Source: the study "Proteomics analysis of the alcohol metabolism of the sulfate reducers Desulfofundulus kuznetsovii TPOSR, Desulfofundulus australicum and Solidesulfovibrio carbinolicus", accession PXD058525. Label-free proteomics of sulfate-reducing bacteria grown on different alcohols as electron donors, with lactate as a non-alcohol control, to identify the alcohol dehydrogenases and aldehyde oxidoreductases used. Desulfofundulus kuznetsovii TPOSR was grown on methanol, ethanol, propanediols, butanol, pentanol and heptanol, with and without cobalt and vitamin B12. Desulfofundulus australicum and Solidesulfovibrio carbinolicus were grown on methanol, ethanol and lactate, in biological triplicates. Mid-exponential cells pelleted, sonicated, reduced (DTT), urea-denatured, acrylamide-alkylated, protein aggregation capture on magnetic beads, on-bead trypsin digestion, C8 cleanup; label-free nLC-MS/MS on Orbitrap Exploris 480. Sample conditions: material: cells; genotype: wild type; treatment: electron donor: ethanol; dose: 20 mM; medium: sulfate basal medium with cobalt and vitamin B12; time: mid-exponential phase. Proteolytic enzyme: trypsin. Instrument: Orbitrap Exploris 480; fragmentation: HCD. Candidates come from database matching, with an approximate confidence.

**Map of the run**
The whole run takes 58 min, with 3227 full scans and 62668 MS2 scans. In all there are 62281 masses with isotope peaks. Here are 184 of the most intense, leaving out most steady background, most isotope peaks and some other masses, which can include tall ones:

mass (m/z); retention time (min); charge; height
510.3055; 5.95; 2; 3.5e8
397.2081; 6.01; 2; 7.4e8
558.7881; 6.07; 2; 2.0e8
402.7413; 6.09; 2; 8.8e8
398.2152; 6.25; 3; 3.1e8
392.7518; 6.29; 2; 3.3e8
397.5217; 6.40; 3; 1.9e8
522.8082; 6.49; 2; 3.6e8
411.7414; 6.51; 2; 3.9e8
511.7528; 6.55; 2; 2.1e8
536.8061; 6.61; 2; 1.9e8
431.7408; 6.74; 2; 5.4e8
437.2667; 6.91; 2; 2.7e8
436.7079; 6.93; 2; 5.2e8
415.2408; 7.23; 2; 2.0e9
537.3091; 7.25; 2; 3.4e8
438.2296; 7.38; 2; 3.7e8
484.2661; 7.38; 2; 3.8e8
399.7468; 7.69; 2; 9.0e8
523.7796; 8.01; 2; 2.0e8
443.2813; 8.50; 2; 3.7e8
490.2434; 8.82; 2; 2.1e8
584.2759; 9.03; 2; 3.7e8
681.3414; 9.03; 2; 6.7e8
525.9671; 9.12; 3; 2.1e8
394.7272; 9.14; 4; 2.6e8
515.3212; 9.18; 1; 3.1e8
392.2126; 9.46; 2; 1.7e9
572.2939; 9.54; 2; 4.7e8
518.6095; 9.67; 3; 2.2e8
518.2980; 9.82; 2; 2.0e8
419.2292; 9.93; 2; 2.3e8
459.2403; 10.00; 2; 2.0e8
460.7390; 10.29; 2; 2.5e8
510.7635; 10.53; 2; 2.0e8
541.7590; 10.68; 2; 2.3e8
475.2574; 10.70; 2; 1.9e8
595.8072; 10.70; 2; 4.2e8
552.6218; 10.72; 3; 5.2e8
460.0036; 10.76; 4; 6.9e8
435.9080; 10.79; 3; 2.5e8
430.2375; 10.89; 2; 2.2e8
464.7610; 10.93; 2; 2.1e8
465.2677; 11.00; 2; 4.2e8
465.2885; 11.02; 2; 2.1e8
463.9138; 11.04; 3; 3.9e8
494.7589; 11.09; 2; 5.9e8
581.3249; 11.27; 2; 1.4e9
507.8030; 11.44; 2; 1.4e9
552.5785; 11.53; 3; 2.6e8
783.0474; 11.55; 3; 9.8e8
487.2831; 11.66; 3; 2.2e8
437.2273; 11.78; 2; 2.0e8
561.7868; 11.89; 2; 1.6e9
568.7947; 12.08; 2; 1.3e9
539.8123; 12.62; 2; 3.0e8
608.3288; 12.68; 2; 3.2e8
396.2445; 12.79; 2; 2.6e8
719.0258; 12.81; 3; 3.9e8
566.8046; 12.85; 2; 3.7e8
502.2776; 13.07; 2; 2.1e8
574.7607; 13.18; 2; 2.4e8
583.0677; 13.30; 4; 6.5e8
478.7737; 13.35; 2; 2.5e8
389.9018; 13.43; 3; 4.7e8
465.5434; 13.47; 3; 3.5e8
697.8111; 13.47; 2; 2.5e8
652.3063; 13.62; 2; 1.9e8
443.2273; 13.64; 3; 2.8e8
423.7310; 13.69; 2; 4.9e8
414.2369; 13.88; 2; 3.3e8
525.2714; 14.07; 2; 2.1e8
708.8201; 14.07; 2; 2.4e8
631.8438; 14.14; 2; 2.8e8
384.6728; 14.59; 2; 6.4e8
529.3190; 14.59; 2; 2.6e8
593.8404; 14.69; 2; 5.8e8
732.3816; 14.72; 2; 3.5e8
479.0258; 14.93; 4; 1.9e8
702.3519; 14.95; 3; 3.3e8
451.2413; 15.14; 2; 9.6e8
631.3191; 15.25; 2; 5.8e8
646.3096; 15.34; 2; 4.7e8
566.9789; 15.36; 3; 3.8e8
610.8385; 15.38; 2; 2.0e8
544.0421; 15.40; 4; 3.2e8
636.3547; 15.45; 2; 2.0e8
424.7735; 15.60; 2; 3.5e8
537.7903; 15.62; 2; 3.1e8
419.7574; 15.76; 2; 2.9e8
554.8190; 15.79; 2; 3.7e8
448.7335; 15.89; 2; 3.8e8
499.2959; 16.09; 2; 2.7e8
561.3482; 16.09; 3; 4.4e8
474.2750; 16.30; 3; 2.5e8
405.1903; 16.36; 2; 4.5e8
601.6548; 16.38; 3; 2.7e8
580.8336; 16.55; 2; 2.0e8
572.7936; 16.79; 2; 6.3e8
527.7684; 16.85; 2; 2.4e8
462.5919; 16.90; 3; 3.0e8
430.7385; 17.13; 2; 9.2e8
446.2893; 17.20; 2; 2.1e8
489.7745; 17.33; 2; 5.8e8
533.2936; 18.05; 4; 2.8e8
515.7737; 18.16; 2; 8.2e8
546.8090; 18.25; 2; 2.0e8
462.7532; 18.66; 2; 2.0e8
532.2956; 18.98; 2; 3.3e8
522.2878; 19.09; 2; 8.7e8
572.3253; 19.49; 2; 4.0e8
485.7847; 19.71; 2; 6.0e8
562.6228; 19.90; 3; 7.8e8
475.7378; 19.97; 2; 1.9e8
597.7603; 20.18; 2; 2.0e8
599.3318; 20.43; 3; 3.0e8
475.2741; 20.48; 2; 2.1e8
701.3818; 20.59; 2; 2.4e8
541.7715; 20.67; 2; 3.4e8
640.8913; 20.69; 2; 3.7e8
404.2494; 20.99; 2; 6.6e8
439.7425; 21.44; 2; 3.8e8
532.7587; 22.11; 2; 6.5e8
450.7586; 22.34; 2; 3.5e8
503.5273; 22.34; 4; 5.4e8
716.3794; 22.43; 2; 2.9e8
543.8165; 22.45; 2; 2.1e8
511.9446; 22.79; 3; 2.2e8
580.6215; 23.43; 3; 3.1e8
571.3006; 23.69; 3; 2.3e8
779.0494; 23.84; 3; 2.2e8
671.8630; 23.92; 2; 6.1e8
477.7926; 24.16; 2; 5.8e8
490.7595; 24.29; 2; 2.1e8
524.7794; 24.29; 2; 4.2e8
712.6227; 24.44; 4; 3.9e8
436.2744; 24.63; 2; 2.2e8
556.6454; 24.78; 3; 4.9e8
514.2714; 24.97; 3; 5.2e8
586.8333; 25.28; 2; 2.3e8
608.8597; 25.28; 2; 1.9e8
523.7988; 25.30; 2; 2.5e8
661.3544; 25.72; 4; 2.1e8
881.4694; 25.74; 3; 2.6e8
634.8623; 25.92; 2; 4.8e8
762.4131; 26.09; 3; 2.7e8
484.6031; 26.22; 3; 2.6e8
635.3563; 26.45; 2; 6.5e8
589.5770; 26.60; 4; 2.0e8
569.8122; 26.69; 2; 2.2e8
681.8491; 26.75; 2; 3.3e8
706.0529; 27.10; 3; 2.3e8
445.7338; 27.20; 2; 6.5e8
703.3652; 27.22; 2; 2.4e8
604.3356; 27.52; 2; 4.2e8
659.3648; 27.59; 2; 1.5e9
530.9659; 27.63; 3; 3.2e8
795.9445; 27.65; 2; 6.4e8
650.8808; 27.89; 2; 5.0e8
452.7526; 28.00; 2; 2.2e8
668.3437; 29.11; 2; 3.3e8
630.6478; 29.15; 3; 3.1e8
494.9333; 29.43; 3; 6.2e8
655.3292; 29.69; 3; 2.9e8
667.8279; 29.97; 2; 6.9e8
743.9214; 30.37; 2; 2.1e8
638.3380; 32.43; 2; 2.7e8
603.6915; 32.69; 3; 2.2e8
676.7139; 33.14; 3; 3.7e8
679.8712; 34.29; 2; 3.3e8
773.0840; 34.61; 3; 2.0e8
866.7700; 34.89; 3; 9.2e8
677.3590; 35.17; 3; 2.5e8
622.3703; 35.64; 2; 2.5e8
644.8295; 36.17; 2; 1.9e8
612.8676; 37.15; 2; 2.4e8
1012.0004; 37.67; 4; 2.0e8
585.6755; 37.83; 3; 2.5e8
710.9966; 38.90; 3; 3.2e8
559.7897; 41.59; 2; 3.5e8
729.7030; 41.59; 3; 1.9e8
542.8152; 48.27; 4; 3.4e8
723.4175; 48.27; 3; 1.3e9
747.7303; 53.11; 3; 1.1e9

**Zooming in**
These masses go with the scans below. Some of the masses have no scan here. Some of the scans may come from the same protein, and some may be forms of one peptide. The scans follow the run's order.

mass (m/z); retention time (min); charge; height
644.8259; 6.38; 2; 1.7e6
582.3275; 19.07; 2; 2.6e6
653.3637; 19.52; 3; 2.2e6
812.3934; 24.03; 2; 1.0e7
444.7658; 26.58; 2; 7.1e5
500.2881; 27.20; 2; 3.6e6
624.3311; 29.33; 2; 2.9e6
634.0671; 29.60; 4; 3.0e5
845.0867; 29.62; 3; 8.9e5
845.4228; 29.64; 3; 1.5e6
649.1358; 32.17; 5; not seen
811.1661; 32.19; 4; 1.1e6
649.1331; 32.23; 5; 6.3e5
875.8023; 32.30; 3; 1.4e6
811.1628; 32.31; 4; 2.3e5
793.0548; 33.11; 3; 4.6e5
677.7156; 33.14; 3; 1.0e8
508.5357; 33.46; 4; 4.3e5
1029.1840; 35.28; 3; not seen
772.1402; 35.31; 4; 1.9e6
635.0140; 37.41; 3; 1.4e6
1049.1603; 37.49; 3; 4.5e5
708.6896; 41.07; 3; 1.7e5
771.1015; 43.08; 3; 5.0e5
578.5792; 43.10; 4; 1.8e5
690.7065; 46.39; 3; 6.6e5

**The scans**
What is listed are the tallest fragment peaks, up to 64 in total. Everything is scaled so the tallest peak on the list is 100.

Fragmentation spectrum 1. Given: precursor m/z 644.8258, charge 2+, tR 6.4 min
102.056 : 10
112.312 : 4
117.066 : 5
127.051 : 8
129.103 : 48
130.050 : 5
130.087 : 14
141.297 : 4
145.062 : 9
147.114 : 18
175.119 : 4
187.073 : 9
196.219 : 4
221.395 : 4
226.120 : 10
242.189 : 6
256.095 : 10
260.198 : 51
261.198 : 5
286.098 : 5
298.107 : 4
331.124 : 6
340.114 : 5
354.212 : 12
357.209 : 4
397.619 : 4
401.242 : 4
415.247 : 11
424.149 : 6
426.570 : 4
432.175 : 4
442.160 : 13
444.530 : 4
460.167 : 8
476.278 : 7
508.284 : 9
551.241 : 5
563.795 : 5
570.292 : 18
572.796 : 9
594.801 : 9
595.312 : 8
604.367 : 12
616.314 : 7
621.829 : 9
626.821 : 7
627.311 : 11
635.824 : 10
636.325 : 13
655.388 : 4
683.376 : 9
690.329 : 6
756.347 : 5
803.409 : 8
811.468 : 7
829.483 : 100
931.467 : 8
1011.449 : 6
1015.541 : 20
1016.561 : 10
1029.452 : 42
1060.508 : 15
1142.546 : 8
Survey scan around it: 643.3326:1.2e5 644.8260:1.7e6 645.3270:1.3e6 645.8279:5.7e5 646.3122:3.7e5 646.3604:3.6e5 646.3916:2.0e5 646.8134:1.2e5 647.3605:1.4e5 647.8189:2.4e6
Ion assignments: 147.11 -> y1 | 260.20 -> y2 | 476.28 -> y4 | 604.37 -> y5 | 829.48 -> y7 | 415.25 -> y7++ | 1015.54 -> y9 | 508.28 -> y9++ | 572.80 -> y10++ | 616.31 -> y11++ | 145.06 -> b2 | 331.12 -> b4 | 460.17 -> b5 | 1029.45 -> b10 | 1142.55 -> b11 | 129.10 -> y1-H2O | 130.09 -> y1-NH3 | 242.19 -> y2-H2O | 357.21 -> y3-H2O | 811.47 -> y7-H2O | 563.80 -> y10-H2O++ | 127.05 -> b2-H2O | 256.10 -> b3-H2O | 442.16 -> b5-H2O | 1011.45 -> b10-H2O | 117.07 -> a2 | 432.18 -> a5 | 635.82 -> precursor-H2O++ | 187.07 -> int(EG) | 226.12 -> int(PQ) | 570.29 -> int(PQKTD) | 683.38 -> int(PQKTDL) | 102.06 -> Imm-E | 636.33 -> precursor-H2O++ iso1
Interpretation: GSEGEPQKTDLK
How sure: almost certain, 99%
Protein: DUF4198 domain-containing protein (C3Y92_07525, A0A4P6HKP7, Solidesulfovibrio carbinolicus)

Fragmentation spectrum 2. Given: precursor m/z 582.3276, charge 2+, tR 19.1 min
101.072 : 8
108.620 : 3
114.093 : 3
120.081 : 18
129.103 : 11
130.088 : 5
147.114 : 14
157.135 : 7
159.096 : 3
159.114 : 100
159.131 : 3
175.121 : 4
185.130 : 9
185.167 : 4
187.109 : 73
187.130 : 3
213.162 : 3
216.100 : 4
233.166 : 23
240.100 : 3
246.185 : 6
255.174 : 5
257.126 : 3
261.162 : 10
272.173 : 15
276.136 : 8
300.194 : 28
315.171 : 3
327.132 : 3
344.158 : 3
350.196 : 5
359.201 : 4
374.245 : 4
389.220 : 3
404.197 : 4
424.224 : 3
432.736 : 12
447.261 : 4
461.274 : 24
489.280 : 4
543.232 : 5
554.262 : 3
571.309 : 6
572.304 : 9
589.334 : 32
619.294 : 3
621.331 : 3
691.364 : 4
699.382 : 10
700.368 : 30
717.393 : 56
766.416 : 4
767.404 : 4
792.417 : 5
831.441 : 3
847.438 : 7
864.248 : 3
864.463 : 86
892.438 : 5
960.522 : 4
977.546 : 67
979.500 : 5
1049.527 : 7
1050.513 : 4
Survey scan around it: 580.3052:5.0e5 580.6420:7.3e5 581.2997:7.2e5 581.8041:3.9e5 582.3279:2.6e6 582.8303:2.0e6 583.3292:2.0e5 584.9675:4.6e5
Ion assignments: 147.11 -> y1 | 246.19 -> y2 | 374.25 -> y3 | 461.27 -> y4 | 589.33 -> y5 | 717.39 -> y6 | 359.20 -> y6++ | 864.46 -> y7 | 432.74 -> y7++ | 977.55 -> y8 | 489.28 -> y8++ | 187.11 -> b2 | 300.19 -> b3 | 447.26 -> b4 | 129.10 -> y1-H2O | 130.09 -> y1-NH3 | 572.30 -> y5-NH3 | 699.38 -> y6-H2O | 700.37 -> y6-NH3 | 350.20 -> y6-H2O++ | 847.44 -> y7-NH3 | 424.22 -> y7-NH3++ | 960.52 -> y8-NH3 | 159.11 -> a2 | 185.17 -> int(VL-CO) | 213.16 -> int(VL) | 216.10 -> int(QS) | 233.17 -> int(LF-CO) | 257.13 -> int(QQ) | 261.16 -> int(LF) | 276.14 -> int(FQ) | 315.17 -> int(SQV) | 344.16 -> int(QQS) | 389.22 -> int(LFQ) | 404.20 -> int(FQQ) | 101.07 -> Imm-Q | 120.08 -> Imm-F
Interpretation: SVLFQQSQVK
How sure: almost certain, 99%
Protein: Tryptophan--tRNA ligase (trpS, A0A4P6HIJ7, Solidesulfovibrio carbinolicus)

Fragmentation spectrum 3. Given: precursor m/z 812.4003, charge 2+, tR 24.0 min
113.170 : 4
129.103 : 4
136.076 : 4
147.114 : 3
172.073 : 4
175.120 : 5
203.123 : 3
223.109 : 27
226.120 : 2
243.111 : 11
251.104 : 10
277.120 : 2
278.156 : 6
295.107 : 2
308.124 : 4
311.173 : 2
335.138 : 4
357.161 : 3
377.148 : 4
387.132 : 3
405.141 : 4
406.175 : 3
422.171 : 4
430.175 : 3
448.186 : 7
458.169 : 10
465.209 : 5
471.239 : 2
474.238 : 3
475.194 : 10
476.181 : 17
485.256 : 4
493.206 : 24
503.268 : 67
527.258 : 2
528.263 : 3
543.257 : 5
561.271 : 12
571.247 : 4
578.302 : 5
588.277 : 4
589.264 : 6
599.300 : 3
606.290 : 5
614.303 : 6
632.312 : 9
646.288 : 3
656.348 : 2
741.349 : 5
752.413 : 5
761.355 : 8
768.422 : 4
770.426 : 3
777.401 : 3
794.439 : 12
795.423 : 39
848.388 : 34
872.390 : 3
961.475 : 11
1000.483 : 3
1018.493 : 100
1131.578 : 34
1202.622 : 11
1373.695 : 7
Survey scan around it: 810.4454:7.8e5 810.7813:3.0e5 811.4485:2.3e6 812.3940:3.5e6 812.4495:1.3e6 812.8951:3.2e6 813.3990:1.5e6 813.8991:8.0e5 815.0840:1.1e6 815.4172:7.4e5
Ion assignments: 147.11 -> y1 | 278.16 -> y2 | 503.27 -> y5 | 632.31 -> y6 | 761.36 -> y7 | 848.39 -> y8 | 961.48 -> y9 | 1018.49 -> y10 | 1131.58 -> y11 | 1202.62 -> y12 | 1373.70 -> y14 | 251.10 -> b2 | 308.12 -> b3 | 422.17 -> b4 | 493.21 -> b5 | 606.29 -> b6 | 129.10 -> y1-H2O | 614.30 -> y6-H2O | 1000.48 -> y10-H2O | 405.14 -> b4-NH3 | 475.19 -> b5-H2O | 476.18 -> b5-NH3 | 588.28 -> b6-H2O | 589.26 -> b6-NH3 | 646.29 -> b7-NH3 | 223.11 -> a2 | 465.21 -> a5 | 172.07 -> int(GN) | 226.12 -> int(PGA) | 243.11 -> int(GNA) | 335.14 -> int(YGN) | 357.16 -> int(PGAM) | 406.18 -> int(YGNA) | 136.08 -> Imm-Y
Interpretation: SYGNAIGLSEEPGAMK
How sure: highly likely, 90%
Protein: Tryptophan--tRNA ligase (trpS, A0A4P6HIJ7, Solidesulfovibrio carbinolicus)

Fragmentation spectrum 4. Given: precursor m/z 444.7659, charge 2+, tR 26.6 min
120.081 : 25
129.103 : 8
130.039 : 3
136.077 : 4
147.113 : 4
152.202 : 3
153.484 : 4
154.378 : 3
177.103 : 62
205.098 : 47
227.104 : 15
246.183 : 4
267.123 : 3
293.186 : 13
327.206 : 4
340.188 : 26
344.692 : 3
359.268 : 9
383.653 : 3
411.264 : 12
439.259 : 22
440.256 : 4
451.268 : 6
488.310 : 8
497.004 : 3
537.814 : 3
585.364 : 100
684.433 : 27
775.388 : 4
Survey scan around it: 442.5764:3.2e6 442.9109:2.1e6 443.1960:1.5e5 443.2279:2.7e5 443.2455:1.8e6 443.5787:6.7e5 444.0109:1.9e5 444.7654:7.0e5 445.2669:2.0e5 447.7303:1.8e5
Ion assignments: 147.11 -> y1 | 246.18 -> y2 | 359.27 -> y3 | 488.31 -> y4 | 585.36 -> y5 | 293.19 -> y5++ | 684.43 -> y6 | 205.10 -> b2 | 129.10 -> y1-H2O | 177.10 -> a2 | 227.10 -> int(PE) | 340.19 -> int(PEL) | 439.26 -> int(VPEL) | 120.08 -> Imm-F
Interpretation: GFVPELVK
How sure: almost certain, 99%
Protein: Tryptophan--tRNA ligase (trpS, A0A4P6HIJ7, Solidesulfovibrio carbinolicus)

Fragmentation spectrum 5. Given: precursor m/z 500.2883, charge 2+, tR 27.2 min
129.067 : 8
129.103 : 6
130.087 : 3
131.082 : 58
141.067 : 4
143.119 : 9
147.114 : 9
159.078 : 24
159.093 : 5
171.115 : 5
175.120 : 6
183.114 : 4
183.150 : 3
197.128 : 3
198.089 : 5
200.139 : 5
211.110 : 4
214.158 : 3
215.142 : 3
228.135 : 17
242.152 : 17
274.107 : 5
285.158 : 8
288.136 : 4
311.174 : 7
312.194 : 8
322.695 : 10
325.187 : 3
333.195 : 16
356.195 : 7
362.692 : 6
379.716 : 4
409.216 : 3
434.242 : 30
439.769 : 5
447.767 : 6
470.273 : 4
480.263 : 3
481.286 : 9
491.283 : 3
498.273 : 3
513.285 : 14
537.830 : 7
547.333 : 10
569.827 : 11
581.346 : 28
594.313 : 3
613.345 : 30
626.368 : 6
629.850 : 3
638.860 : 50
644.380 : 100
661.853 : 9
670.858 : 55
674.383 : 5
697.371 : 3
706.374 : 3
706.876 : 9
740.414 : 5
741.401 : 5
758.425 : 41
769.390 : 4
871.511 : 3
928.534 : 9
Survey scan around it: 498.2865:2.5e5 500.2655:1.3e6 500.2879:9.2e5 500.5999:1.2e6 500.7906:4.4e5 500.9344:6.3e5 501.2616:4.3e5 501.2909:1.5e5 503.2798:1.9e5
Ion assignments: 147.11 -> y1 | 333.20 -> y2 | 434.24 -> y3 | 547.33 -> y4 | 644.38 -> y5 | 322.70 -> y5++ | 758.43 -> y6 | 379.72 -> y6++ | 871.51 -> y7 | 928.53 -> y8 | 129.07 -> b2 | 242.15 -> b3 | 356.20 -> b4 | 129.10 -> y1-H2O | 130.09 -> y1-NH3 | 626.37 -> y5-H2O | 740.41 -> y6-H2O | 741.40 -> y6-NH3 | 214.16 -> a3 | 491.28 -> precursor-H2O++ | 285.16 -> int(GLN) | 312.19 -> int(PIT) | 325.19 -> int(LNP) | 498.27 -> int(PITW) | 159.09 -> Imm-W
Interpretation: AGLNPITWK
How sure: almost certain, 99%
Protein: DUF4198 domain-containing protein (C3Y92_07525, A0A4P6HKP7, Solidesulfovibrio carbinolicus)

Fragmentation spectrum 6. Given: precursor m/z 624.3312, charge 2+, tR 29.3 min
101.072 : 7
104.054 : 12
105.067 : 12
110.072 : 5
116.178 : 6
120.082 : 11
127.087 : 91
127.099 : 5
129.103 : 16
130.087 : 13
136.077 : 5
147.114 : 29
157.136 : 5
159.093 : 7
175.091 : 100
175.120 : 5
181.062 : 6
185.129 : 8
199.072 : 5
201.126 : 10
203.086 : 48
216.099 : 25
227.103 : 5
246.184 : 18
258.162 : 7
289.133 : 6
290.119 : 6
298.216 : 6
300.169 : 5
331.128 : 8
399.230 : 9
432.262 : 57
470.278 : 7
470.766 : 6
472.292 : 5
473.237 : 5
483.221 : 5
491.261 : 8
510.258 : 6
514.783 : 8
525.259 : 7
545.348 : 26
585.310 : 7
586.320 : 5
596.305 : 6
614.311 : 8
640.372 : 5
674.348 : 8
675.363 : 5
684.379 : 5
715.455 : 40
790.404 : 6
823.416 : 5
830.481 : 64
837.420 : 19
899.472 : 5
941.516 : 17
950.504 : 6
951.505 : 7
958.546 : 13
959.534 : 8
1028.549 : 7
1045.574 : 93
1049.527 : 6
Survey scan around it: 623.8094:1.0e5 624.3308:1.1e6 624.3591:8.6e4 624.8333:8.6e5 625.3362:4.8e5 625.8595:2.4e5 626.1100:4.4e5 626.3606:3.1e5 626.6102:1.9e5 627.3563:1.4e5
Ion assignments: 147.11 -> y1 | 246.18 -> y2 | 432.26 -> y3 | 545.35 -> y4 | 715.46 -> y6 | 830.48 -> y7 | 958.55 -> y8 | 1045.57 -> y9 | 203.09 -> b2 | 290.12 -> b3 | 129.10 -> y1-H2O | 130.09 -> y1-NH3 | 941.52 -> y8-NH3 | 470.77 -> y8-H2O++ | 1028.55 -> y9-NH3 | 514.78 -> y9-NH3++ | 175.09 -> a2 | 216.10 -> int(SQ) | 331.13 -> int(SQD) | 399.23 -> int(DGLI) | 470.28 -> int(GLIW) | 101.07 -> Imm-Q | 104.05 -> Imm-M | 159.09 -> Imm-W
Interpretation: AMSQDGLIWVK
How sure: almost certain, 99%
Protein: DUF4198 domain-containing protein (C3Y92_07525, A0A4P6HKP7, Solidesulfovibrio carbinolicus)

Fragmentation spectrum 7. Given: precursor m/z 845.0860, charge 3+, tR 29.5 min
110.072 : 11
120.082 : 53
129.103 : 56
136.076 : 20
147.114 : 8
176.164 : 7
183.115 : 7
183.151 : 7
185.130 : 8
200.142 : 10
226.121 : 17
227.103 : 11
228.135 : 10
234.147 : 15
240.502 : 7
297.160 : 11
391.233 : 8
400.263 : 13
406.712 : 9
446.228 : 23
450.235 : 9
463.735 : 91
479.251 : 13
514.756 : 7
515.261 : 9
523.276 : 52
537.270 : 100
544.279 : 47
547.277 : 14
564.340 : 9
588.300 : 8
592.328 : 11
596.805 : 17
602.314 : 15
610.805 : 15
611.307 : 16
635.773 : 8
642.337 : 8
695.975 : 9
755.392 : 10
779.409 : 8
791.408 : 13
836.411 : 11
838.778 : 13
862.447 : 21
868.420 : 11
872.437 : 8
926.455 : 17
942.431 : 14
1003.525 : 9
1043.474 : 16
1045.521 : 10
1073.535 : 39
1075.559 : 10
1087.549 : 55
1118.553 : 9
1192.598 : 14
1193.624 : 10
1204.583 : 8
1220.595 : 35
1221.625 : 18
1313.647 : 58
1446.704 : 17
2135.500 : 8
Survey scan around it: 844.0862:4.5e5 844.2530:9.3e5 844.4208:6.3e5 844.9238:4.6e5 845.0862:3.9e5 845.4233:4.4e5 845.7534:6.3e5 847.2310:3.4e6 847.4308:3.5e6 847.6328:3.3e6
Ion assignments: 147.11 -> y1 | 234.15 -> y2 | 446.23 -> y4 | 547.28 -> y5 | 791.41 -> y7 | 862.45 -> y8 | 1087.55 -> y10 | 544.28 -> y10++ | 1313.65 -> y12 | 479.25 -> b4 | 592.33 -> b5 | 755.39 -> b6 | 406.71 -> b7++ | 926.46 -> b8 | 463.74 -> b8++ | 1073.54 -> b9 | 537.27 -> b9++ | 1220.60 -> b10 | 610.81 -> b10++ | 1446.70 -> b12 | 836.41 -> b14++ | 129.10 -> y1-H2O | 642.34 -> y6-H2O | 564.34 -> a5 | 226.12 -> int(PQ) | 227.10 -> int(PE) | 110.07 -> Imm-H | 120.08 -> Imm-F | 136.08 -> Imm-Y | 611.31 -> b10++ iso1
Interpretation: RANHLYGNFFPEPQAMLTPDSK
How sure: almost certain, 99%
Protein: Tryptophan--tRNA ligase (trpS, A0A4P6HIJ7, Solidesulfovibrio carbinolicus)

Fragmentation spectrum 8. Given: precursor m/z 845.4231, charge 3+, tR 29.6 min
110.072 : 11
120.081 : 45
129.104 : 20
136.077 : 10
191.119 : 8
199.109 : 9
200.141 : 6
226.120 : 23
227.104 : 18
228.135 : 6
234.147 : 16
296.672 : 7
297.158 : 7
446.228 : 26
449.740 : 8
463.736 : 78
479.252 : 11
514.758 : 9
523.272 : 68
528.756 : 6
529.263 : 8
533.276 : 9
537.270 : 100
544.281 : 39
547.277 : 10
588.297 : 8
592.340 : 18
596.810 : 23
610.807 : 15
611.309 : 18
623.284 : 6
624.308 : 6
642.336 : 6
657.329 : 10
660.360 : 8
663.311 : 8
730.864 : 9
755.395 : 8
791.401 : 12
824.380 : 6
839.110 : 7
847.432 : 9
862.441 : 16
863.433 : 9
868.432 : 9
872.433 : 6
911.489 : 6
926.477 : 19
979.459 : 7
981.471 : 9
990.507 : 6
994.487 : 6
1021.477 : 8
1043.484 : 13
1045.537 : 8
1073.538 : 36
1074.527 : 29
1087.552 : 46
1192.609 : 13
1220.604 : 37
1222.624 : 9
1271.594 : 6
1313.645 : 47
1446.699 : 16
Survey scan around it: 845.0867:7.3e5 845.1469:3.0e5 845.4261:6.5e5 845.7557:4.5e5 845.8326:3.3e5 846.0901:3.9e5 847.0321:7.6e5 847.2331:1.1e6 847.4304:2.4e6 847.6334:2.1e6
Ion assignments: 234.15 -> y2 | 446.23 -> y4 | 547.28 -> y5 | 660.36 -> y6 | 791.40 -> y7 | 862.44 -> y8 | 990.51 -> y9 | 1087.55 -> y10 | 544.28 -> y10++ | 1313.65 -> y12 | 657.33 -> y12++ | 730.86 -> y13++ | 479.25 -> b4 | 592.34 -> b5 | 296.67 -> b5++ | 755.40 -> b6 | 926.48 -> b8 | 463.74 -> b8++ | 1073.54 -> b9 | 537.27 -> b9++ | 1220.60 -> b10 | 610.81 -> b10++ | 1446.70 -> b12 | 129.10 -> y1-H2O | 529.26 -> y5-H2O | 528.76 -> b9-NH3++ | 1045.54 -> a9 | 1192.61 -> a10 | 199.11 -> int(TP) | 226.12 -> int(PQ) | 227.10 -> int(PE) | 297.16 -> int(PQA) | 642.34 -> int(PQAMLT) | 110.07 -> Imm-H | 120.08 -> Imm-F | 136.08 -> Imm-Y | 611.31 -> b10++ iso1
Interpretation: RANHLYGNFFPEPQAMLTPDSK as its M+1 isotope
How sure: almost certain, 99%
Protein: Tryptophan--tRNA ligase (trpS, A0A4P6HIJ7, Solidesulfovibrio carbinolicus)

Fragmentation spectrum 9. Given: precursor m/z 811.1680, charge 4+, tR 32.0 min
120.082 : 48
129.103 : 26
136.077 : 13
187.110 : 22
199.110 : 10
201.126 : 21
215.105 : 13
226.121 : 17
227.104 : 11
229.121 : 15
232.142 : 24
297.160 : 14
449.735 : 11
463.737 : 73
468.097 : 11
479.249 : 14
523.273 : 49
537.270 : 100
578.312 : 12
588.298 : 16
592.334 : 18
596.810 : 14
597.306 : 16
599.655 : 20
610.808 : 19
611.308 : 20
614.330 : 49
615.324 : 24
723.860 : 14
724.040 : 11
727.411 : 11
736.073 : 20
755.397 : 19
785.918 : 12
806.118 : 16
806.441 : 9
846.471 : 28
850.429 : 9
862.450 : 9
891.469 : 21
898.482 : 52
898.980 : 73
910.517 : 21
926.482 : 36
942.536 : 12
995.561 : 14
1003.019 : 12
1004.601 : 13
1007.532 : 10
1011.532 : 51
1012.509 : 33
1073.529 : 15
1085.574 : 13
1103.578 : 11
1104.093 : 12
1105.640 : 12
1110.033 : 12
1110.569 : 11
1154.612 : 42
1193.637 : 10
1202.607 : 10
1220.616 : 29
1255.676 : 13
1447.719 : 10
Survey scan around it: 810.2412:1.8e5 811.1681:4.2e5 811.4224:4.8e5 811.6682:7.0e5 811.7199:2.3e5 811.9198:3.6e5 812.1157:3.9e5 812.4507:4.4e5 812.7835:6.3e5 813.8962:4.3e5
Relative to scan 7, the neutral mass is about 708.41 Da heavier. The peaks in common include scan 7's b4, b5, b6, b8++, b9, b9++, b10 and b10++. Shifted by that mass, divided by the ion's charge: that scan's y2 to 942.54 (y9 here), y4 to 1154.61 (y11 here), y5 to 1255.68 (y12 here), y10++ to 898.48 (y17++ here).
Ion assignments: 232.14 -> y2 | 614.33 -> y6 | 727.41 -> y7 | 942.54 -> y9 | 1154.61 -> y11 | 1255.68 -> y12 | 785.92 -> y15++ | 898.48 -> y17++ | 1011.53 -> y19++ | 479.25 -> b4 | 592.33 -> b5 | 755.40 -> b6 | 926.48 -> b8 | 463.74 -> b8++ | 1073.53 -> b9 | 537.27 -> b9++ | 1220.62 -> b10 | 610.81 -> b10++ | 723.86 -> b12++ | 597.31 -> y6-NH3 | 1003.02 -> y19-NH3++ | 1202.61 -> b10-H2O | 199.11 -> int(TP) | 201.13 -> int(LD-CO) | 226.12 -> int(PQ) | 227.10 -> int(PE) | 229.12 -> int(LD) | 297.16 -> int(PQA) | 120.08 -> Imm-F | 136.08 -> Imm-Y | 611.31 -> b10++ iso1 | 898.98 -> y17++ iso1
Interpretation: RANHLYGNFFPEPQAMLTPDSKLPGLDGR
How sure: almost certain, 99%
Protein: Tryptophan--tRNA ligase (trpS, A0A4P6HIJ7, Solidesulfovibrio carbinolicus)

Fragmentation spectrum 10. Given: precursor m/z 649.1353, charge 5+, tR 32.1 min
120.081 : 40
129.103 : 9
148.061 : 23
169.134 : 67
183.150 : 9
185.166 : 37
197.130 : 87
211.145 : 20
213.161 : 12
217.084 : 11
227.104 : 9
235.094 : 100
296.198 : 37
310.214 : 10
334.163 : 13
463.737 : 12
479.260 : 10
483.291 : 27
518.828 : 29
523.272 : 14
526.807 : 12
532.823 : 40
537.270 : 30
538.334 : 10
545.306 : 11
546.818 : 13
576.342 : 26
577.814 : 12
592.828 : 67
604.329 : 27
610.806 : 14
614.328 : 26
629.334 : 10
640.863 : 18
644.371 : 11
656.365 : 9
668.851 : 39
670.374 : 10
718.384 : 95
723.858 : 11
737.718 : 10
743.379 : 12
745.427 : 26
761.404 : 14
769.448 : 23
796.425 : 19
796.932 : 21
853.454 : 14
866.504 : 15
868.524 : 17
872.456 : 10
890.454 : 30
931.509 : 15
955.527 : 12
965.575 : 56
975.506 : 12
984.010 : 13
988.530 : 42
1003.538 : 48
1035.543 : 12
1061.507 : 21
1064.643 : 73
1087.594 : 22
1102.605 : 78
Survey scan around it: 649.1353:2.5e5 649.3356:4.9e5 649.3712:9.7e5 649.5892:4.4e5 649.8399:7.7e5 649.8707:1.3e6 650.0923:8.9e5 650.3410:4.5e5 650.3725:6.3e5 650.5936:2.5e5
The same neutral mass as scan 9, at another charge and at about the same time. The peaks in common include that scan's b8++, b9++, b10++, b12++ and y6.
Ion assignments: 614.33 -> y6 | 577.81 -> y11++ | 463.74 -> b8++ | 537.27 -> b9++ | 610.81 -> b10++ | 723.86 -> b12++ | 120.08 -> Imm-F
Interpretation: RANHLYGNFFPEPQAMLTPDSKLPGLDGR
How sure: about even, 60%
Protein: Tryptophan--tRNA ligase (trpS, A0A4P6HIJ7, Solidesulfovibrio carbinolicus), if the peptide is right
Likely co-fragmented peptide: LPVGWTVAEGLR, 2+, precursor 649.37. Ions: 211.15 -> b2 | 310.21 -> b3 | 545.31 -> y5 | 745.43 -> y7 | 931.51 -> y8 | 988.53 -> y9 | 1087.59 -> y10

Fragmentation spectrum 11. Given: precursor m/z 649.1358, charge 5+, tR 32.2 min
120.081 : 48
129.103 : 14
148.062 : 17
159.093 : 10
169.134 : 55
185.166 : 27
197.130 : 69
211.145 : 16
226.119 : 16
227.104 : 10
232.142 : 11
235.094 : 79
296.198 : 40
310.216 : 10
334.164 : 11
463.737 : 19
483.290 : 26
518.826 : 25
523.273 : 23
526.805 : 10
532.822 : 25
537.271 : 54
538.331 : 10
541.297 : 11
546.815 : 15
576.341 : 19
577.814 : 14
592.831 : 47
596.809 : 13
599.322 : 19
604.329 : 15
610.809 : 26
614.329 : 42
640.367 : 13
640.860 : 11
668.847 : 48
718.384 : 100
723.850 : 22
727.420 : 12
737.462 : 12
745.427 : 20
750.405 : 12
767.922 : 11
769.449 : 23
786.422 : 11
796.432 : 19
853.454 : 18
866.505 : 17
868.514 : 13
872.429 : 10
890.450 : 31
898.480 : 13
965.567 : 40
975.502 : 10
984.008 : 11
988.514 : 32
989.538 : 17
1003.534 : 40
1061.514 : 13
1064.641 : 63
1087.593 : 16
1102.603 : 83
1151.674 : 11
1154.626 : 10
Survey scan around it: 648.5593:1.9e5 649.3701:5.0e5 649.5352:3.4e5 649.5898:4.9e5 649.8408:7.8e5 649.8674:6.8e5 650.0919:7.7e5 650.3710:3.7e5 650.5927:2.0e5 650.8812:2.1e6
The same neutral mass as scan 9, in a different charge state and at about the same time. Recurring here: scan 9's b9++, b10++, b12++, y2, y6, y7, y11 and y17++.
Ion assignments: 232.14 -> y2 | 614.33 -> y6 | 727.42 -> y7 | 1154.63 -> y11 | 577.81 -> y11++ | 750.41 -> y14++ | 898.48 -> y17++ | 599.32 -> y17+++ | 463.74 -> b8++ | 537.27 -> b9++ | 610.81 -> b10++ | 723.85 -> b12++ | 120.08 -> Imm-F
Interpretation: RANHLYGNFFPEPQAMLTPDSKLPGLDGR
How sure: highly likely, 90%
Protein: Tryptophan--tRNA ligase (trpS, A0A4P6HIJ7, Solidesulfovibrio carbinolicus)

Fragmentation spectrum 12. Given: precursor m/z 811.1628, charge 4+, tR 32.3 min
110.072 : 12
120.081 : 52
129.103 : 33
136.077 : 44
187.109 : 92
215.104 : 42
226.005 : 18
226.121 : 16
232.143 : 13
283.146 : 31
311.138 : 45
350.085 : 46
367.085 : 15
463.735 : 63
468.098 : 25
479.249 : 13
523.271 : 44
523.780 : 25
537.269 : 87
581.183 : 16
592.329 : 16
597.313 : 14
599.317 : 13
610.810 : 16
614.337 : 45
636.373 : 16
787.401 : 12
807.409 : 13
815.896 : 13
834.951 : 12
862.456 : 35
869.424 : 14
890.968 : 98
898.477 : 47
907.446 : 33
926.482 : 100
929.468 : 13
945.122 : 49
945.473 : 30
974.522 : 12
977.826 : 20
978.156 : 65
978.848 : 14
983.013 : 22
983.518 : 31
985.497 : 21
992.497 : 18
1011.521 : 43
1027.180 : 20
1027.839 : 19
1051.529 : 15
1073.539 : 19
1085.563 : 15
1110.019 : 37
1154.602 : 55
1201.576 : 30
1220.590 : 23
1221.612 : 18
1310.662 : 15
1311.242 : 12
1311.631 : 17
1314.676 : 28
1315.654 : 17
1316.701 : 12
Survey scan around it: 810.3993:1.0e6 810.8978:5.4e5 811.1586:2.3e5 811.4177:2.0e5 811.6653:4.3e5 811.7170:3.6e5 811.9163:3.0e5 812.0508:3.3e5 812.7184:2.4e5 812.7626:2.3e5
The same neutral mass as scan 11, in a different charge state and at about the same time. Recurring here: that scan's b8++, b9++, b10++, y2, y6, y11, y17++ and y17+++.
Ion assignments: 232.14 -> y2 | 614.34 -> y6 | 1154.60 -> y11 | 898.48 -> y17++ | 599.32 -> y17+++ | 1011.52 -> y19++ | 479.25 -> b4 | 592.33 -> b5 | 463.74 -> b8++ | 1073.54 -> b9 | 537.27 -> b9++ | 1220.59 -> b10 | 610.81 -> b10++ | 1314.68 -> b23++ | 110.07 -> Imm-H | 120.08 -> Imm-F | 136.08 -> Imm-Y
Interpretation: RANHLYGNFFPEPQAMLTPDSKLPGLDGR
How sure: highly likely, 90%
Protein: Tryptophan--tRNA ligase (trpS, A0A4P6HIJ7, Solidesulfovibrio carbinolicus)

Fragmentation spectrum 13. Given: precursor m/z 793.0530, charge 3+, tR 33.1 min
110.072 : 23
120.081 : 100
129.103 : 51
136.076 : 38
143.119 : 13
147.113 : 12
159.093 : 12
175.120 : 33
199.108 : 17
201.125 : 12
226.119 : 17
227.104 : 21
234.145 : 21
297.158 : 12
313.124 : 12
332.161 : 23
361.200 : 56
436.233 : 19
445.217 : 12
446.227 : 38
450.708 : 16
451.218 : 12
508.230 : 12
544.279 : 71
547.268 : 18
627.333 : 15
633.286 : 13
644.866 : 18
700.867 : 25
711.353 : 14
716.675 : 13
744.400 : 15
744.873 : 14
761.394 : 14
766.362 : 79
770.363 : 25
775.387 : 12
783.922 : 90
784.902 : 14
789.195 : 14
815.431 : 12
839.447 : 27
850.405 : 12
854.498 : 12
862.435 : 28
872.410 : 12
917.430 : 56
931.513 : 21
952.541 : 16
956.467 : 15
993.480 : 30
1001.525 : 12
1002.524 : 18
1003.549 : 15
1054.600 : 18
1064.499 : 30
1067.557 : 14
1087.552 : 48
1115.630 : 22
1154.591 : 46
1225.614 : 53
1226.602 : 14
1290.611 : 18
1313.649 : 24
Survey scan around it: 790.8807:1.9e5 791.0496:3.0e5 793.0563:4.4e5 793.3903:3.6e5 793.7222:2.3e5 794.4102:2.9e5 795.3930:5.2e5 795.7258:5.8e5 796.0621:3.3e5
Relative to scan 7, this peptide measures about 156.10 Da lighter. Recurring here: scan 7's y1, y2, y4, y8, y10, y10++ and y12. Shifted by that mass: scan 7's b5 to 436.23 (b4 here), b8 to 770.36 (b7 here), b9 to 917.43 (b8 here), b10 to 1064.50 (b9 here), b12 to 1290.61 (b11 here).
Ion assignments: 147.11 -> y1 | 234.15 -> y2 | 446.23 -> y4 | 862.44 -> y8 | 1087.55 -> y10 | 544.28 -> y10++ | 1313.65 -> y12 | 436.23 -> b4 | 770.36 -> b7 | 917.43 -> b8 | 1064.50 -> b9 | 1290.61 -> b11 | 129.10 -> y1-H2O | 450.71 -> b8-NH3++ | 297.16 -> int(PQA) | 110.07 -> Imm-H | 120.08 -> Imm-F | 136.08 -> Imm-Y
Interpretation: ANHLYGNFFPEPQAMLTPDSK
How sure: almost certain, 99%
Protein: Tryptophan--tRNA ligase (trpS, A0A4P6HIJ7, Solidesulfovibrio carbinolicus)

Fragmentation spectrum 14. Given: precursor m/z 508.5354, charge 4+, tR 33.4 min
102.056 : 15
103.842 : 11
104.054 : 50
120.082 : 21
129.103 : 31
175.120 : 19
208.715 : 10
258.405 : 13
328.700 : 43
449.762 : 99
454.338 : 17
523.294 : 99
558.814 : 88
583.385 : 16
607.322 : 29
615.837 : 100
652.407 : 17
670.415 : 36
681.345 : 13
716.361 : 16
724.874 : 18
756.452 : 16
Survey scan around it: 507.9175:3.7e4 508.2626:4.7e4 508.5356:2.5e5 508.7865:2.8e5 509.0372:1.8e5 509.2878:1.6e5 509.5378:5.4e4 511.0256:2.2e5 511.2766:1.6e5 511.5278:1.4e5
Ion assignments: 175.12 -> y1 | 328.70 -> y5++ | 449.76 -> y7++ | 523.29 -> y8++ | 558.81 -> y9++ | 615.84 -> y10++ | 724.87 -> y12++ | 454.34 -> b4 | 583.39 -> b5 | 670.42 -> b6 | 607.32 -> y10-NH3++ | 716.36 -> y12-NH3++ | 652.41 -> b6-H2O | 102.06 -> Imm-E | 104.05 -> Imm-M | 120.08 -> Imm-F
Interpretation: KLLVESMNAFLEPIRDR
How sure: almost certain, 99%
Protein: Tryptophan--tRNA ligase (trpS, A0A4P6HIJ7, Solidesulfovibrio carbinolicus)

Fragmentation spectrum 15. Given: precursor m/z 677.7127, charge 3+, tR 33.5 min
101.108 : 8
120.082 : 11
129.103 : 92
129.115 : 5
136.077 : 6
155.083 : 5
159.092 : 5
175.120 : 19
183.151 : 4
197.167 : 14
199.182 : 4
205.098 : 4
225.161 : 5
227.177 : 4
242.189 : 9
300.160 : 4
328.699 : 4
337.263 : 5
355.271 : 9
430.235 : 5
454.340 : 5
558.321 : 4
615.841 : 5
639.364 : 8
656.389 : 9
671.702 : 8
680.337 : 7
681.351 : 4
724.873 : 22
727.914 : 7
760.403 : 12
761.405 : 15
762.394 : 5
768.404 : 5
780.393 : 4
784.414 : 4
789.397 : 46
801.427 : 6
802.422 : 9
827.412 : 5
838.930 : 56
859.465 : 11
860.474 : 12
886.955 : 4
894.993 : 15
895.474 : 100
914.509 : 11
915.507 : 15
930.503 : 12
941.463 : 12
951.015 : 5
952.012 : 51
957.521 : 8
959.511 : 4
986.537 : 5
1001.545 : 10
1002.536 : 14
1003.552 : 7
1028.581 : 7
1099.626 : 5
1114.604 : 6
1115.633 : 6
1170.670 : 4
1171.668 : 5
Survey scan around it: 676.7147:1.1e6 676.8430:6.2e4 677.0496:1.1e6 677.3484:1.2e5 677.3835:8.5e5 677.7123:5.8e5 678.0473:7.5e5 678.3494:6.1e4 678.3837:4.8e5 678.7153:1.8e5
Same neutral mass as scan 14, at another charge and at about the same time. The peaks in common include that scan's b4, y1, y5++, y10++ and y12++.
Ion assignments: 175.12 -> y1 | 656.39 -> y5 | 328.70 -> y5++ | 615.84 -> y10++ | 681.35 -> y11++ | 724.87 -> y12++ | 789.40 -> y13++ | 838.93 -> y14++ | 895.47 -> y15++ | 952.01 -> y16++ | 242.19 -> b2 | 355.27 -> b3 | 454.34 -> b4 | 915.51 -> b8 | 986.54 -> b9 | 639.36 -> y5-NH3 | 768.40 -> y6-NH3 | 780.39 -> y13-H2O++ | 886.96 -> y15-NH3++ | 225.16 -> b2-NH3 | 337.26 -> b3-H2O | 101.11 -> a1 | 671.70 -> precursor-H2O+++ | 199.18 -> int(LL-CO) | 227.18 -> int(LL) | 120.08 -> Imm-F | 129.12 -> Imm-R
Interpretation: KLLVESMNAFLEPIRDR
How sure: almost certain, 99%
Protein: Tryptophan--tRNA ligase (trpS, A0A4P6HIJ7, Solidesulfovibrio carbinolicus)
Likely co-fragmented peptide: KIGFEPELLAAVDEVNKR, 3+, precursor 676.71. Ions: 760.40 -> y6 | 859.47 -> y7 | 914.51 -> b8 | 930.50 -> y8 | 1001.55 -> y9

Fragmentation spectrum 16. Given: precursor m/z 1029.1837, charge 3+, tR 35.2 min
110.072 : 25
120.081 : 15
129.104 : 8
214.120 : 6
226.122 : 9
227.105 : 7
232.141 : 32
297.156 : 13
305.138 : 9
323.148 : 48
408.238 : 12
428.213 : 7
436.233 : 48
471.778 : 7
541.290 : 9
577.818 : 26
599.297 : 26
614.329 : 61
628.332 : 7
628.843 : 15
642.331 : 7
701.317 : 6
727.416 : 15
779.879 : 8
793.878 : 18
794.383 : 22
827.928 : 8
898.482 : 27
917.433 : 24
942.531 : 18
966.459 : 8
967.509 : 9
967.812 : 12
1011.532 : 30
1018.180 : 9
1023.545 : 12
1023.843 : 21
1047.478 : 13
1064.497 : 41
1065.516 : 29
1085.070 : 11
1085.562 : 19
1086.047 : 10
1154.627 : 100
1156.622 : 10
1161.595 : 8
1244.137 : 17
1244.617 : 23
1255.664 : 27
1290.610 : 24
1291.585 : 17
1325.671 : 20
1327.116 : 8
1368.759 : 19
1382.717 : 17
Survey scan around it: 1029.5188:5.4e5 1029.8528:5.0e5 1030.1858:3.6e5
Relative to scan 12, the neutral mass is about 156.09 Da lighter. Shared peaks include scan 12's y2, y6, y11, y17++ and y19++. Moved by the same mass: that scan's b4 to 323.15 (b3 here), b5 to 436.23 (b4 here), b9 to 917.43 (b8 here), b10 to 1064.50 (b9 here).
Ion assignments: 232.14 -> y2 | 614.33 -> y6 | 727.42 -> y7 | 942.53 -> y9 | 471.78 -> y9++ | 1154.63 -> y11 | 577.82 -> y11++ | 1255.66 -> y12 | 628.33 -> y12++ | 1368.76 -> y13 | 898.48 -> y17++ | 1011.53 -> y19++ | 1085.07 -> y20++ | 1244.14 -> y23++ | 1325.67 -> y24++ | 323.15 -> b3 | 436.23 -> b4 | 599.30 -> b5 | 917.43 -> b8 | 1064.50 -> b9 | 1290.61 -> b11 | 793.88 -> b14++ | 966.46 -> b17++ | 305.14 -> b3-H2O | 1047.48 -> b9-NH3 | 408.24 -> a4 | 226.12 -> int(PQ) | 227.11 -> int(PE) | 297.16 -> int(PQA) | 642.33 -> int(PQAMLT) | 110.07 -> Imm-H | 120.08 -> Imm-F | 794.38 -> b14++ iso1
Interpretation: ANHLYGNFFPEPQAMLTPDSKLPGLDGR
How sure: almost certain, 99%
Protein: Tryptophan--tRNA ligase (trpS, A0A4P6HIJ7, Solidesulfovibrio carbinolicus)

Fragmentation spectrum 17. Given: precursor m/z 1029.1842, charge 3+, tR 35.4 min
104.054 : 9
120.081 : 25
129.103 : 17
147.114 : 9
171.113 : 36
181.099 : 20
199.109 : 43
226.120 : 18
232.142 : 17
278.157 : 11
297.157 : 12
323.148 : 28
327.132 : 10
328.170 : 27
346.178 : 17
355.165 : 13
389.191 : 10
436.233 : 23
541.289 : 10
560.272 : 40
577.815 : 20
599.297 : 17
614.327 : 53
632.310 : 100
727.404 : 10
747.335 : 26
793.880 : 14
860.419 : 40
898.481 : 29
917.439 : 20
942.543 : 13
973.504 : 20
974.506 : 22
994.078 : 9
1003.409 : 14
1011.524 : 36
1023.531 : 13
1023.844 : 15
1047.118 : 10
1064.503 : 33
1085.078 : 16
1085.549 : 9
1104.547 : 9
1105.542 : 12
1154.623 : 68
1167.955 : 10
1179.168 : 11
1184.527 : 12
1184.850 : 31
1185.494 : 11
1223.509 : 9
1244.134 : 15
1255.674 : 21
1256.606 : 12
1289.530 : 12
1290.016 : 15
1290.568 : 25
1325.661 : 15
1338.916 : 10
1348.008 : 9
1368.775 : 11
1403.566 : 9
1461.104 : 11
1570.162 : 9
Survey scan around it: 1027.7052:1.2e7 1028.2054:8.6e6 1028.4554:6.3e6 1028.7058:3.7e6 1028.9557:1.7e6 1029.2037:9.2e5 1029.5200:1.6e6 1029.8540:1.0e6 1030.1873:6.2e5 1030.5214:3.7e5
Same precursor as scan 16 and at about the same time. Shared peaks include scan 16's y9, y11, y11++, y12, y17++, y19++, y23++ and y24++.
Ion assignments: 232.14 -> y2 | 614.33 -> y6 | 942.54 -> y9 | 1154.62 -> y11 | 577.82 -> y11++ | 1255.67 -> y12 | 898.48 -> y17++ | 1011.52 -> y19++ | 1244.13 -> y23++ | 1325.66 -> y24++ | 323.15 -> b3 | 436.23 -> b4 | 599.30 -> b5 | 917.44 -> b8 | 1064.50 -> b9 | 793.88 -> b14++ | 297.16 -> int(PQA) | 355.17 -> int(EPQ) | 104.05 -> Imm-M | 120.08 -> Imm-F
Interpretation: ANHLYGNFFPEPQAMLTPDSKLPGLDGR
How sure: almost certain, 99%
Protein: Tryptophan--tRNA ligase (trpS, A0A4P6HIJ7, Solidesulfovibrio carbinolicus)

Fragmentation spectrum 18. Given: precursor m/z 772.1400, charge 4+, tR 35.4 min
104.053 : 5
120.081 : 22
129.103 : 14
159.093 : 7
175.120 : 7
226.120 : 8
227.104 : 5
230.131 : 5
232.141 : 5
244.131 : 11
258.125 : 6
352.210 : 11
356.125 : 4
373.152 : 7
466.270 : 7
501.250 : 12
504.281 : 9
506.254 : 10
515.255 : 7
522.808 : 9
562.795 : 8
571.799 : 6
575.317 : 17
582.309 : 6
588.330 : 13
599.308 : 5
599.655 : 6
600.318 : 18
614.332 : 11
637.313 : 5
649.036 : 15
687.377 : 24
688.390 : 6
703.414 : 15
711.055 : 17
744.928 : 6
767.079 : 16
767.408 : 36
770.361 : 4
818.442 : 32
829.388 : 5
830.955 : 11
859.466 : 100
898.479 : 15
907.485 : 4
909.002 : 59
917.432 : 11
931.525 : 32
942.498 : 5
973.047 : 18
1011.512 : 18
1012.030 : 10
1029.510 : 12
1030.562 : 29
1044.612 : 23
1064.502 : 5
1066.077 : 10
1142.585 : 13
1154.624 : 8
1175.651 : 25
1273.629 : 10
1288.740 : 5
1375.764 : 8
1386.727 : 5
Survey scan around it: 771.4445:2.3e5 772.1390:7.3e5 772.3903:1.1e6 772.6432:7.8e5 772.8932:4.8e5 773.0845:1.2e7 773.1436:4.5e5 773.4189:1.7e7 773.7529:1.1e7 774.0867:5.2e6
The same neutral mass as scan 17, at another charge and at about the same time. Shared peaks include that scan's b8, b9, y2, y6, y11 and y17++.
Ion assignments: 175.12 -> y1 | 232.14 -> y2 | 614.33 -> y6 | 1154.62 -> y11 | 898.48 -> y17++ | 770.36 -> b7 | 917.43 -> b8 | 1064.50 -> b9 | 104.05 -> Imm-M | 120.08 -> Imm-F
Interpretation: ANHLYGNFFPEPQAMLTPDSKLPGLDGR
How sure: highly likely, 90%
Protein: Tryptophan--tRNA ligase (trpS, A0A4P6HIJ7, Solidesulfovibrio carbinolicus)
Likely co-fragmented peptide: WADKVGGDISIMLLDKASLER, 3+, precursor 773.08. Ions: 258.13 -> b2 | 373.15 -> b3 | 501.25 -> b4 | 504.28 -> y4 | 575.32 -> y5 | 600.32 -> b5 | 703.41 -> y6 | 818.44 -> y7 | 829.39 -> b8 | 931.53 -> y8 | 1029.51 -> b10 | 1044.61 -> y9 | 1142.59 -> b11 | 1175.65 -> y10 | 1273.63 -> b12 | 1288.74 -> y11 | 1375.76 -> y12

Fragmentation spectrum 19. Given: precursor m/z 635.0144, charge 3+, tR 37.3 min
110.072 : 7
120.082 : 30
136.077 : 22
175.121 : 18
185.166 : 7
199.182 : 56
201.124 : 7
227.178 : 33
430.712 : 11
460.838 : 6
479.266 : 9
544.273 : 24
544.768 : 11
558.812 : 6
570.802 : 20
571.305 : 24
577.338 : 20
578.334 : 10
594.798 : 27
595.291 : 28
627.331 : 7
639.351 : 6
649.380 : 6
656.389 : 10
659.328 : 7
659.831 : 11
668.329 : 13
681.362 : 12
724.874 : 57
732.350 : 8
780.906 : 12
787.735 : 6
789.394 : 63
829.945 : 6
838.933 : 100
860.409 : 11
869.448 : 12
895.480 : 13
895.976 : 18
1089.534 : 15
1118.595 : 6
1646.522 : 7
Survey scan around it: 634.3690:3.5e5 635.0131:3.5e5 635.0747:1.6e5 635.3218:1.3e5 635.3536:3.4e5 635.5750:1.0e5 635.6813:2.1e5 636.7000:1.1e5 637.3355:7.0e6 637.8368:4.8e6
Compared with scan 14, the neutral mass is about 128.09 Da lighter. The peaks in common include that scan's y1, y9++ and y12++.
Ion assignments: 175.12 -> y1 | 656.39 -> y5 | 558.81 -> y9++ | 681.36 -> y11++ | 724.87 -> y12++ | 789.39 -> y13++ | 838.93 -> y14++ | 895.48 -> y15++ | 227.18 -> b2 | 1118.60 -> b10 | 639.35 -> y5-NH3 | 199.18 -> a2 | 120.08 -> Imm-F | 895.98 -> y15++ iso1
Interpretation: LLVESMNAFLEPIRDR
How sure: almost certain, 99%
Protein: Tryptophan--tRNA ligase (trpS, A0A4P6HIJ7, Solidesulfovibrio carbinolicus)
Likely co-fragmented peptide: DIIHVAYGYGLFTGGLGAHYGAER, 4+, precursor 635.07. Ions: 479.27 -> b4 | 578.33 -> b5 | 595.29 -> y5 | 732.35 -> y6 | 860.41 -> y8

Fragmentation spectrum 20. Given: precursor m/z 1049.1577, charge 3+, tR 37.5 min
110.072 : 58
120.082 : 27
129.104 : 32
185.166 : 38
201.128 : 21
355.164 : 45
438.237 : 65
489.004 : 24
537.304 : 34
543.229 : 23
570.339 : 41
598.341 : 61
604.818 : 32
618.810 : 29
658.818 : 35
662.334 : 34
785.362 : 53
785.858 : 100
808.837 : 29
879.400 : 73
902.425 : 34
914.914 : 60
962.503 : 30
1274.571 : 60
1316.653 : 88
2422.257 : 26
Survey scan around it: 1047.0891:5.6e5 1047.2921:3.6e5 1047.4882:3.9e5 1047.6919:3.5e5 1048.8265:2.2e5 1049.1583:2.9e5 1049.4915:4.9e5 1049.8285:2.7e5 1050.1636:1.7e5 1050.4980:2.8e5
Ion assignments: 438.24 -> y3 | 537.30 -> y4 | 1316.65 -> y10 | 658.82 -> y10++ | 598.34 -> b5 | 618.81 -> b11++ | 662.33 -> b12++ | 785.36 -> b14++ | 879.40 -> b16++ | 914.91 -> b17++ | 129.10 -> y1-H2O | 185.17 -> a2 | 570.34 -> a5 | 355.16 -> int(PEQ) | 110.07 -> Imm-H | 120.08 -> Imm-F | 785.86 -> b14++ iso1
Interpretation: LVFTHPFEAGHSMDMGAPEQFFMVYQK as its M+1 isotope
How sure: highly likely, 90%
Protein: DUF4198 domain-containing protein (C3Y92_07525, A0A4P6HKP7, Solidesulfovibrio carbinolicus)

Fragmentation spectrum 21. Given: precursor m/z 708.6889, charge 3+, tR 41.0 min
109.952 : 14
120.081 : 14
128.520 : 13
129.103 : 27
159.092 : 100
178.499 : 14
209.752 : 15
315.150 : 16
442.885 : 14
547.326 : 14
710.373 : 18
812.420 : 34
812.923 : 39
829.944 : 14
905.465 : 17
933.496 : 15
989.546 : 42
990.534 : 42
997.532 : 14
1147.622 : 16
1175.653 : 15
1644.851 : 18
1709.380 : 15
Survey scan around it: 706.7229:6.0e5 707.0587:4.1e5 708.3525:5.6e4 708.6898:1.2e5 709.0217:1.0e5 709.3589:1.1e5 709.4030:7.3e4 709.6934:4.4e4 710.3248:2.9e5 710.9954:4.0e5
Ion assignments: 933.50 -> y8 | 990.53 -> y9 | 710.37 -> y14++ | 812.42 -> y16++ | 905.47 -> y17++ | 315.15 -> b3 | 129.10 -> y1-H2O | 120.08 -> Imm-F | 159.09 -> Imm-W | 812.92 -> y16++ iso1
Interpretation: AGWWGFAAMGVGPVKEFEGK
How sure: highly likely, 90%
Protein: DUF4198 domain-containing protein (C3Y92_07525, A0A4P6HKP7, Solidesulfovibrio carbinolicus)

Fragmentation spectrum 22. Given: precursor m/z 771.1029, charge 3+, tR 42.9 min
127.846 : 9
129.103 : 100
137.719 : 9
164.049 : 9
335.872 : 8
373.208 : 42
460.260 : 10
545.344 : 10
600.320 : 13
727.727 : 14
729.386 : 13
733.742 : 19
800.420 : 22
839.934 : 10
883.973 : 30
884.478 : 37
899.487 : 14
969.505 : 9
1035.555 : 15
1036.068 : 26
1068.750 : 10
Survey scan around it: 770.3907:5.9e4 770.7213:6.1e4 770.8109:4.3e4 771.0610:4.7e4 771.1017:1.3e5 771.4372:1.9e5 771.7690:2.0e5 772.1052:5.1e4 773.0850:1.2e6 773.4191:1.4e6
Ion assignments: 373.21 -> y3 | 729.39 -> y7 | 800.42 -> y8 | 899.49 -> y9 | 883.97 -> y16++ | 1035.56 -> y19++ | 545.34 -> b5 | 129.10 -> y1-H2O | 884.48 -> y16++ iso1
Interpretation: IKGFVPELVKDWVAAGLDPEK
How sure: highly likely, 90%
Protein: Tryptophan--tRNA ligase (trpS, A0A4P6HIJ7, Solidesulfovibrio carbinolicus)

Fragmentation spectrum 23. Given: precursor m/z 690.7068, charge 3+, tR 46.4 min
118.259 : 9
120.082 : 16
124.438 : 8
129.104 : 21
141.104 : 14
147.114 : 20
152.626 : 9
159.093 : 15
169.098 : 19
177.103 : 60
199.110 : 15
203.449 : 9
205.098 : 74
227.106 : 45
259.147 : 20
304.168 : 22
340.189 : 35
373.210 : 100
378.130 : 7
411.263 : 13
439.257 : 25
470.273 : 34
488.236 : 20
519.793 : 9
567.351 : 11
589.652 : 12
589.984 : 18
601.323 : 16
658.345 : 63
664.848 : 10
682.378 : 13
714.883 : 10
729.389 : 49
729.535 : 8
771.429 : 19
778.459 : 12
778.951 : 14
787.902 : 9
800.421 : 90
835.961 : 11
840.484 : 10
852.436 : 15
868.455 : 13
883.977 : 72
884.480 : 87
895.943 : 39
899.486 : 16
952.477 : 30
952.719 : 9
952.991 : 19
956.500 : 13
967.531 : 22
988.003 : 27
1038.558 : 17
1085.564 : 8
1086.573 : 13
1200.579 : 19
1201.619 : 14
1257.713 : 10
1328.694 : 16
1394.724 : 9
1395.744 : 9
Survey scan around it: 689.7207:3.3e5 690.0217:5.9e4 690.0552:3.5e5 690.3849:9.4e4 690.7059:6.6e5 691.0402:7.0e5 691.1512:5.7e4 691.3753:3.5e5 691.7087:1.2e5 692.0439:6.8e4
Compared with scan 22, this peptide measures about 241.19 Da lighter. Recurring here: that scan's y3, y7, y8, y9 and y16++.
Ion assignments: 147.11 -> y1 | 373.21 -> y3 | 488.24 -> y4 | 601.32 -> y5 | 658.35 -> y6 | 729.39 -> y7 | 800.42 -> y8 | 899.49 -> y9 | 1085.56 -> y10 | 1328.69 -> y12 | 664.85 -> y12++ | 883.98 -> y16++ | 589.65 -> y16+++ | 205.10 -> b2 | 304.17 -> b3 | 129.10 -> y1-H2O | 967.53 -> b9-H2O | 1395.74 -> b13-NH3 | 177.10 -> a2 | 199.11 -> int(PE-CO) | 227.11 -> int(PE) | 340.19 -> int(PEL) | 439.26 -> int(VPEL) | 567.35 -> int(PELVK) | 682.38 -> int(PELVKD) | 120.08 -> Imm-F | 159.09 -> Imm-W | 589.98 -> y16+++ iso1 | 884.48 -> y16++ iso1
Interpretation: GFVPELVKDWVAAGLDPEK
How sure: almost certain, 99%
Protein: Tryptophan--tRNA ligase (trpS, A0A4P6HIJ7, Solidesulfovibrio carbinolicus)

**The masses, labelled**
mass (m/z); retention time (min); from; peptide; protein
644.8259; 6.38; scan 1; GSEGEPQKTDLK; DUF4198 domain-containing protein (A0A4P6HKP7)
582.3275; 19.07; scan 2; SVLFQQSQVK; trpS
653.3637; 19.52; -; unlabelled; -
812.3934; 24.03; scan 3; SYGNAIGLSEEPGAMK; trpS
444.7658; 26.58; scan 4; GFVPELVK; trpS
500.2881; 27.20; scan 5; AGLNPITWK; DUF4198 domain-containing protein (A0A4P6HKP7)
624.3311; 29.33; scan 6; AMSQDGLIWVK; DUF4198 domain-containing protein (A0A4P6HKP7)
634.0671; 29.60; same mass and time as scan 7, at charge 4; RANHLYGNFFPEPQAMLTPDSK; trpS
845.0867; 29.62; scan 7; RANHLYGNFFPEPQAMLTPDSK; trpS
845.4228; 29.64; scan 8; RANHLYGNFFPEPQAMLTPDSK as its M+1 isotope; trpS
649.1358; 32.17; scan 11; RANHLYGNFFPEPQAMLTPDSKLPGLDGR; trpS
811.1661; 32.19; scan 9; RANHLYGNFFPEPQAMLTPDSKLPGLDGR; trpS
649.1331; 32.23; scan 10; RANHLYGNFFPEPQAMLTPDSKLPGLDGR (uncertain); trpS, if the peptide is right
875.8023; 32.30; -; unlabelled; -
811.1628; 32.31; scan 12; RANHLYGNFFPEPQAMLTPDSKLPGLDGR; trpS
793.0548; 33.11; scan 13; ANHLYGNFFPEPQAMLTPDSK; trpS
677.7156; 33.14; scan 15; KLLVESMNAFLEPIRDR; trpS
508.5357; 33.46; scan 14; KLLVESMNAFLEPIRDR; trpS
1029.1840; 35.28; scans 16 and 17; ANHLYGNFFPEPQAMLTPDSKLPGLDGR; trpS
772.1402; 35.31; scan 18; ANHLYGNFFPEPQAMLTPDSKLPGLDGR; trpS
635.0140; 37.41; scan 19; LLVESMNAFLEPIRDR; trpS
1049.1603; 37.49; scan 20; LVFTHPFEAGHSMDMGAPEQFFMVYQK as its M+1 isotope; DUF4198 domain-containing protein (A0A4P6HKP7)
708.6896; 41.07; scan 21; AGWWGFAAMGVGPVKEFEGK; DUF4198 domain-containing protein (A0A4P6HKP7)
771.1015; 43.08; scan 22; IKGFVPELVKDWVAAGLDPEK; trpS
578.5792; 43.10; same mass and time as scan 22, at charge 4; IKGFVPELVKDWVAAGLDPEK; trpS
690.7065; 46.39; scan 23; GFVPELVKDWVAAGLDPEK; trpS

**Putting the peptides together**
- Scans 1, 5, 6, 20 and 21: 5 peptides of DUF4198 domain-containing protein (C3Y92_07525, A0A4P6HKP7, Solidesulfovibrio carbinolicus). These scans cover residues 48-95 and 241-271 of its 276 residues.
- Scans 2, 3, 4, 7, 8, 9, 11, 12, 13, 14, 15, 16, 17, 18, 19, 22 and 23: 11 peptides of Tryptophan--tRNA ligase (trpS, A0A4P6HIJ7, Solidesulfovibrio carbinolicus). These scans cover residues 63-93, 172-200, 205-220 and 278-294 of its 335 residues. Scan 10 may belong here too.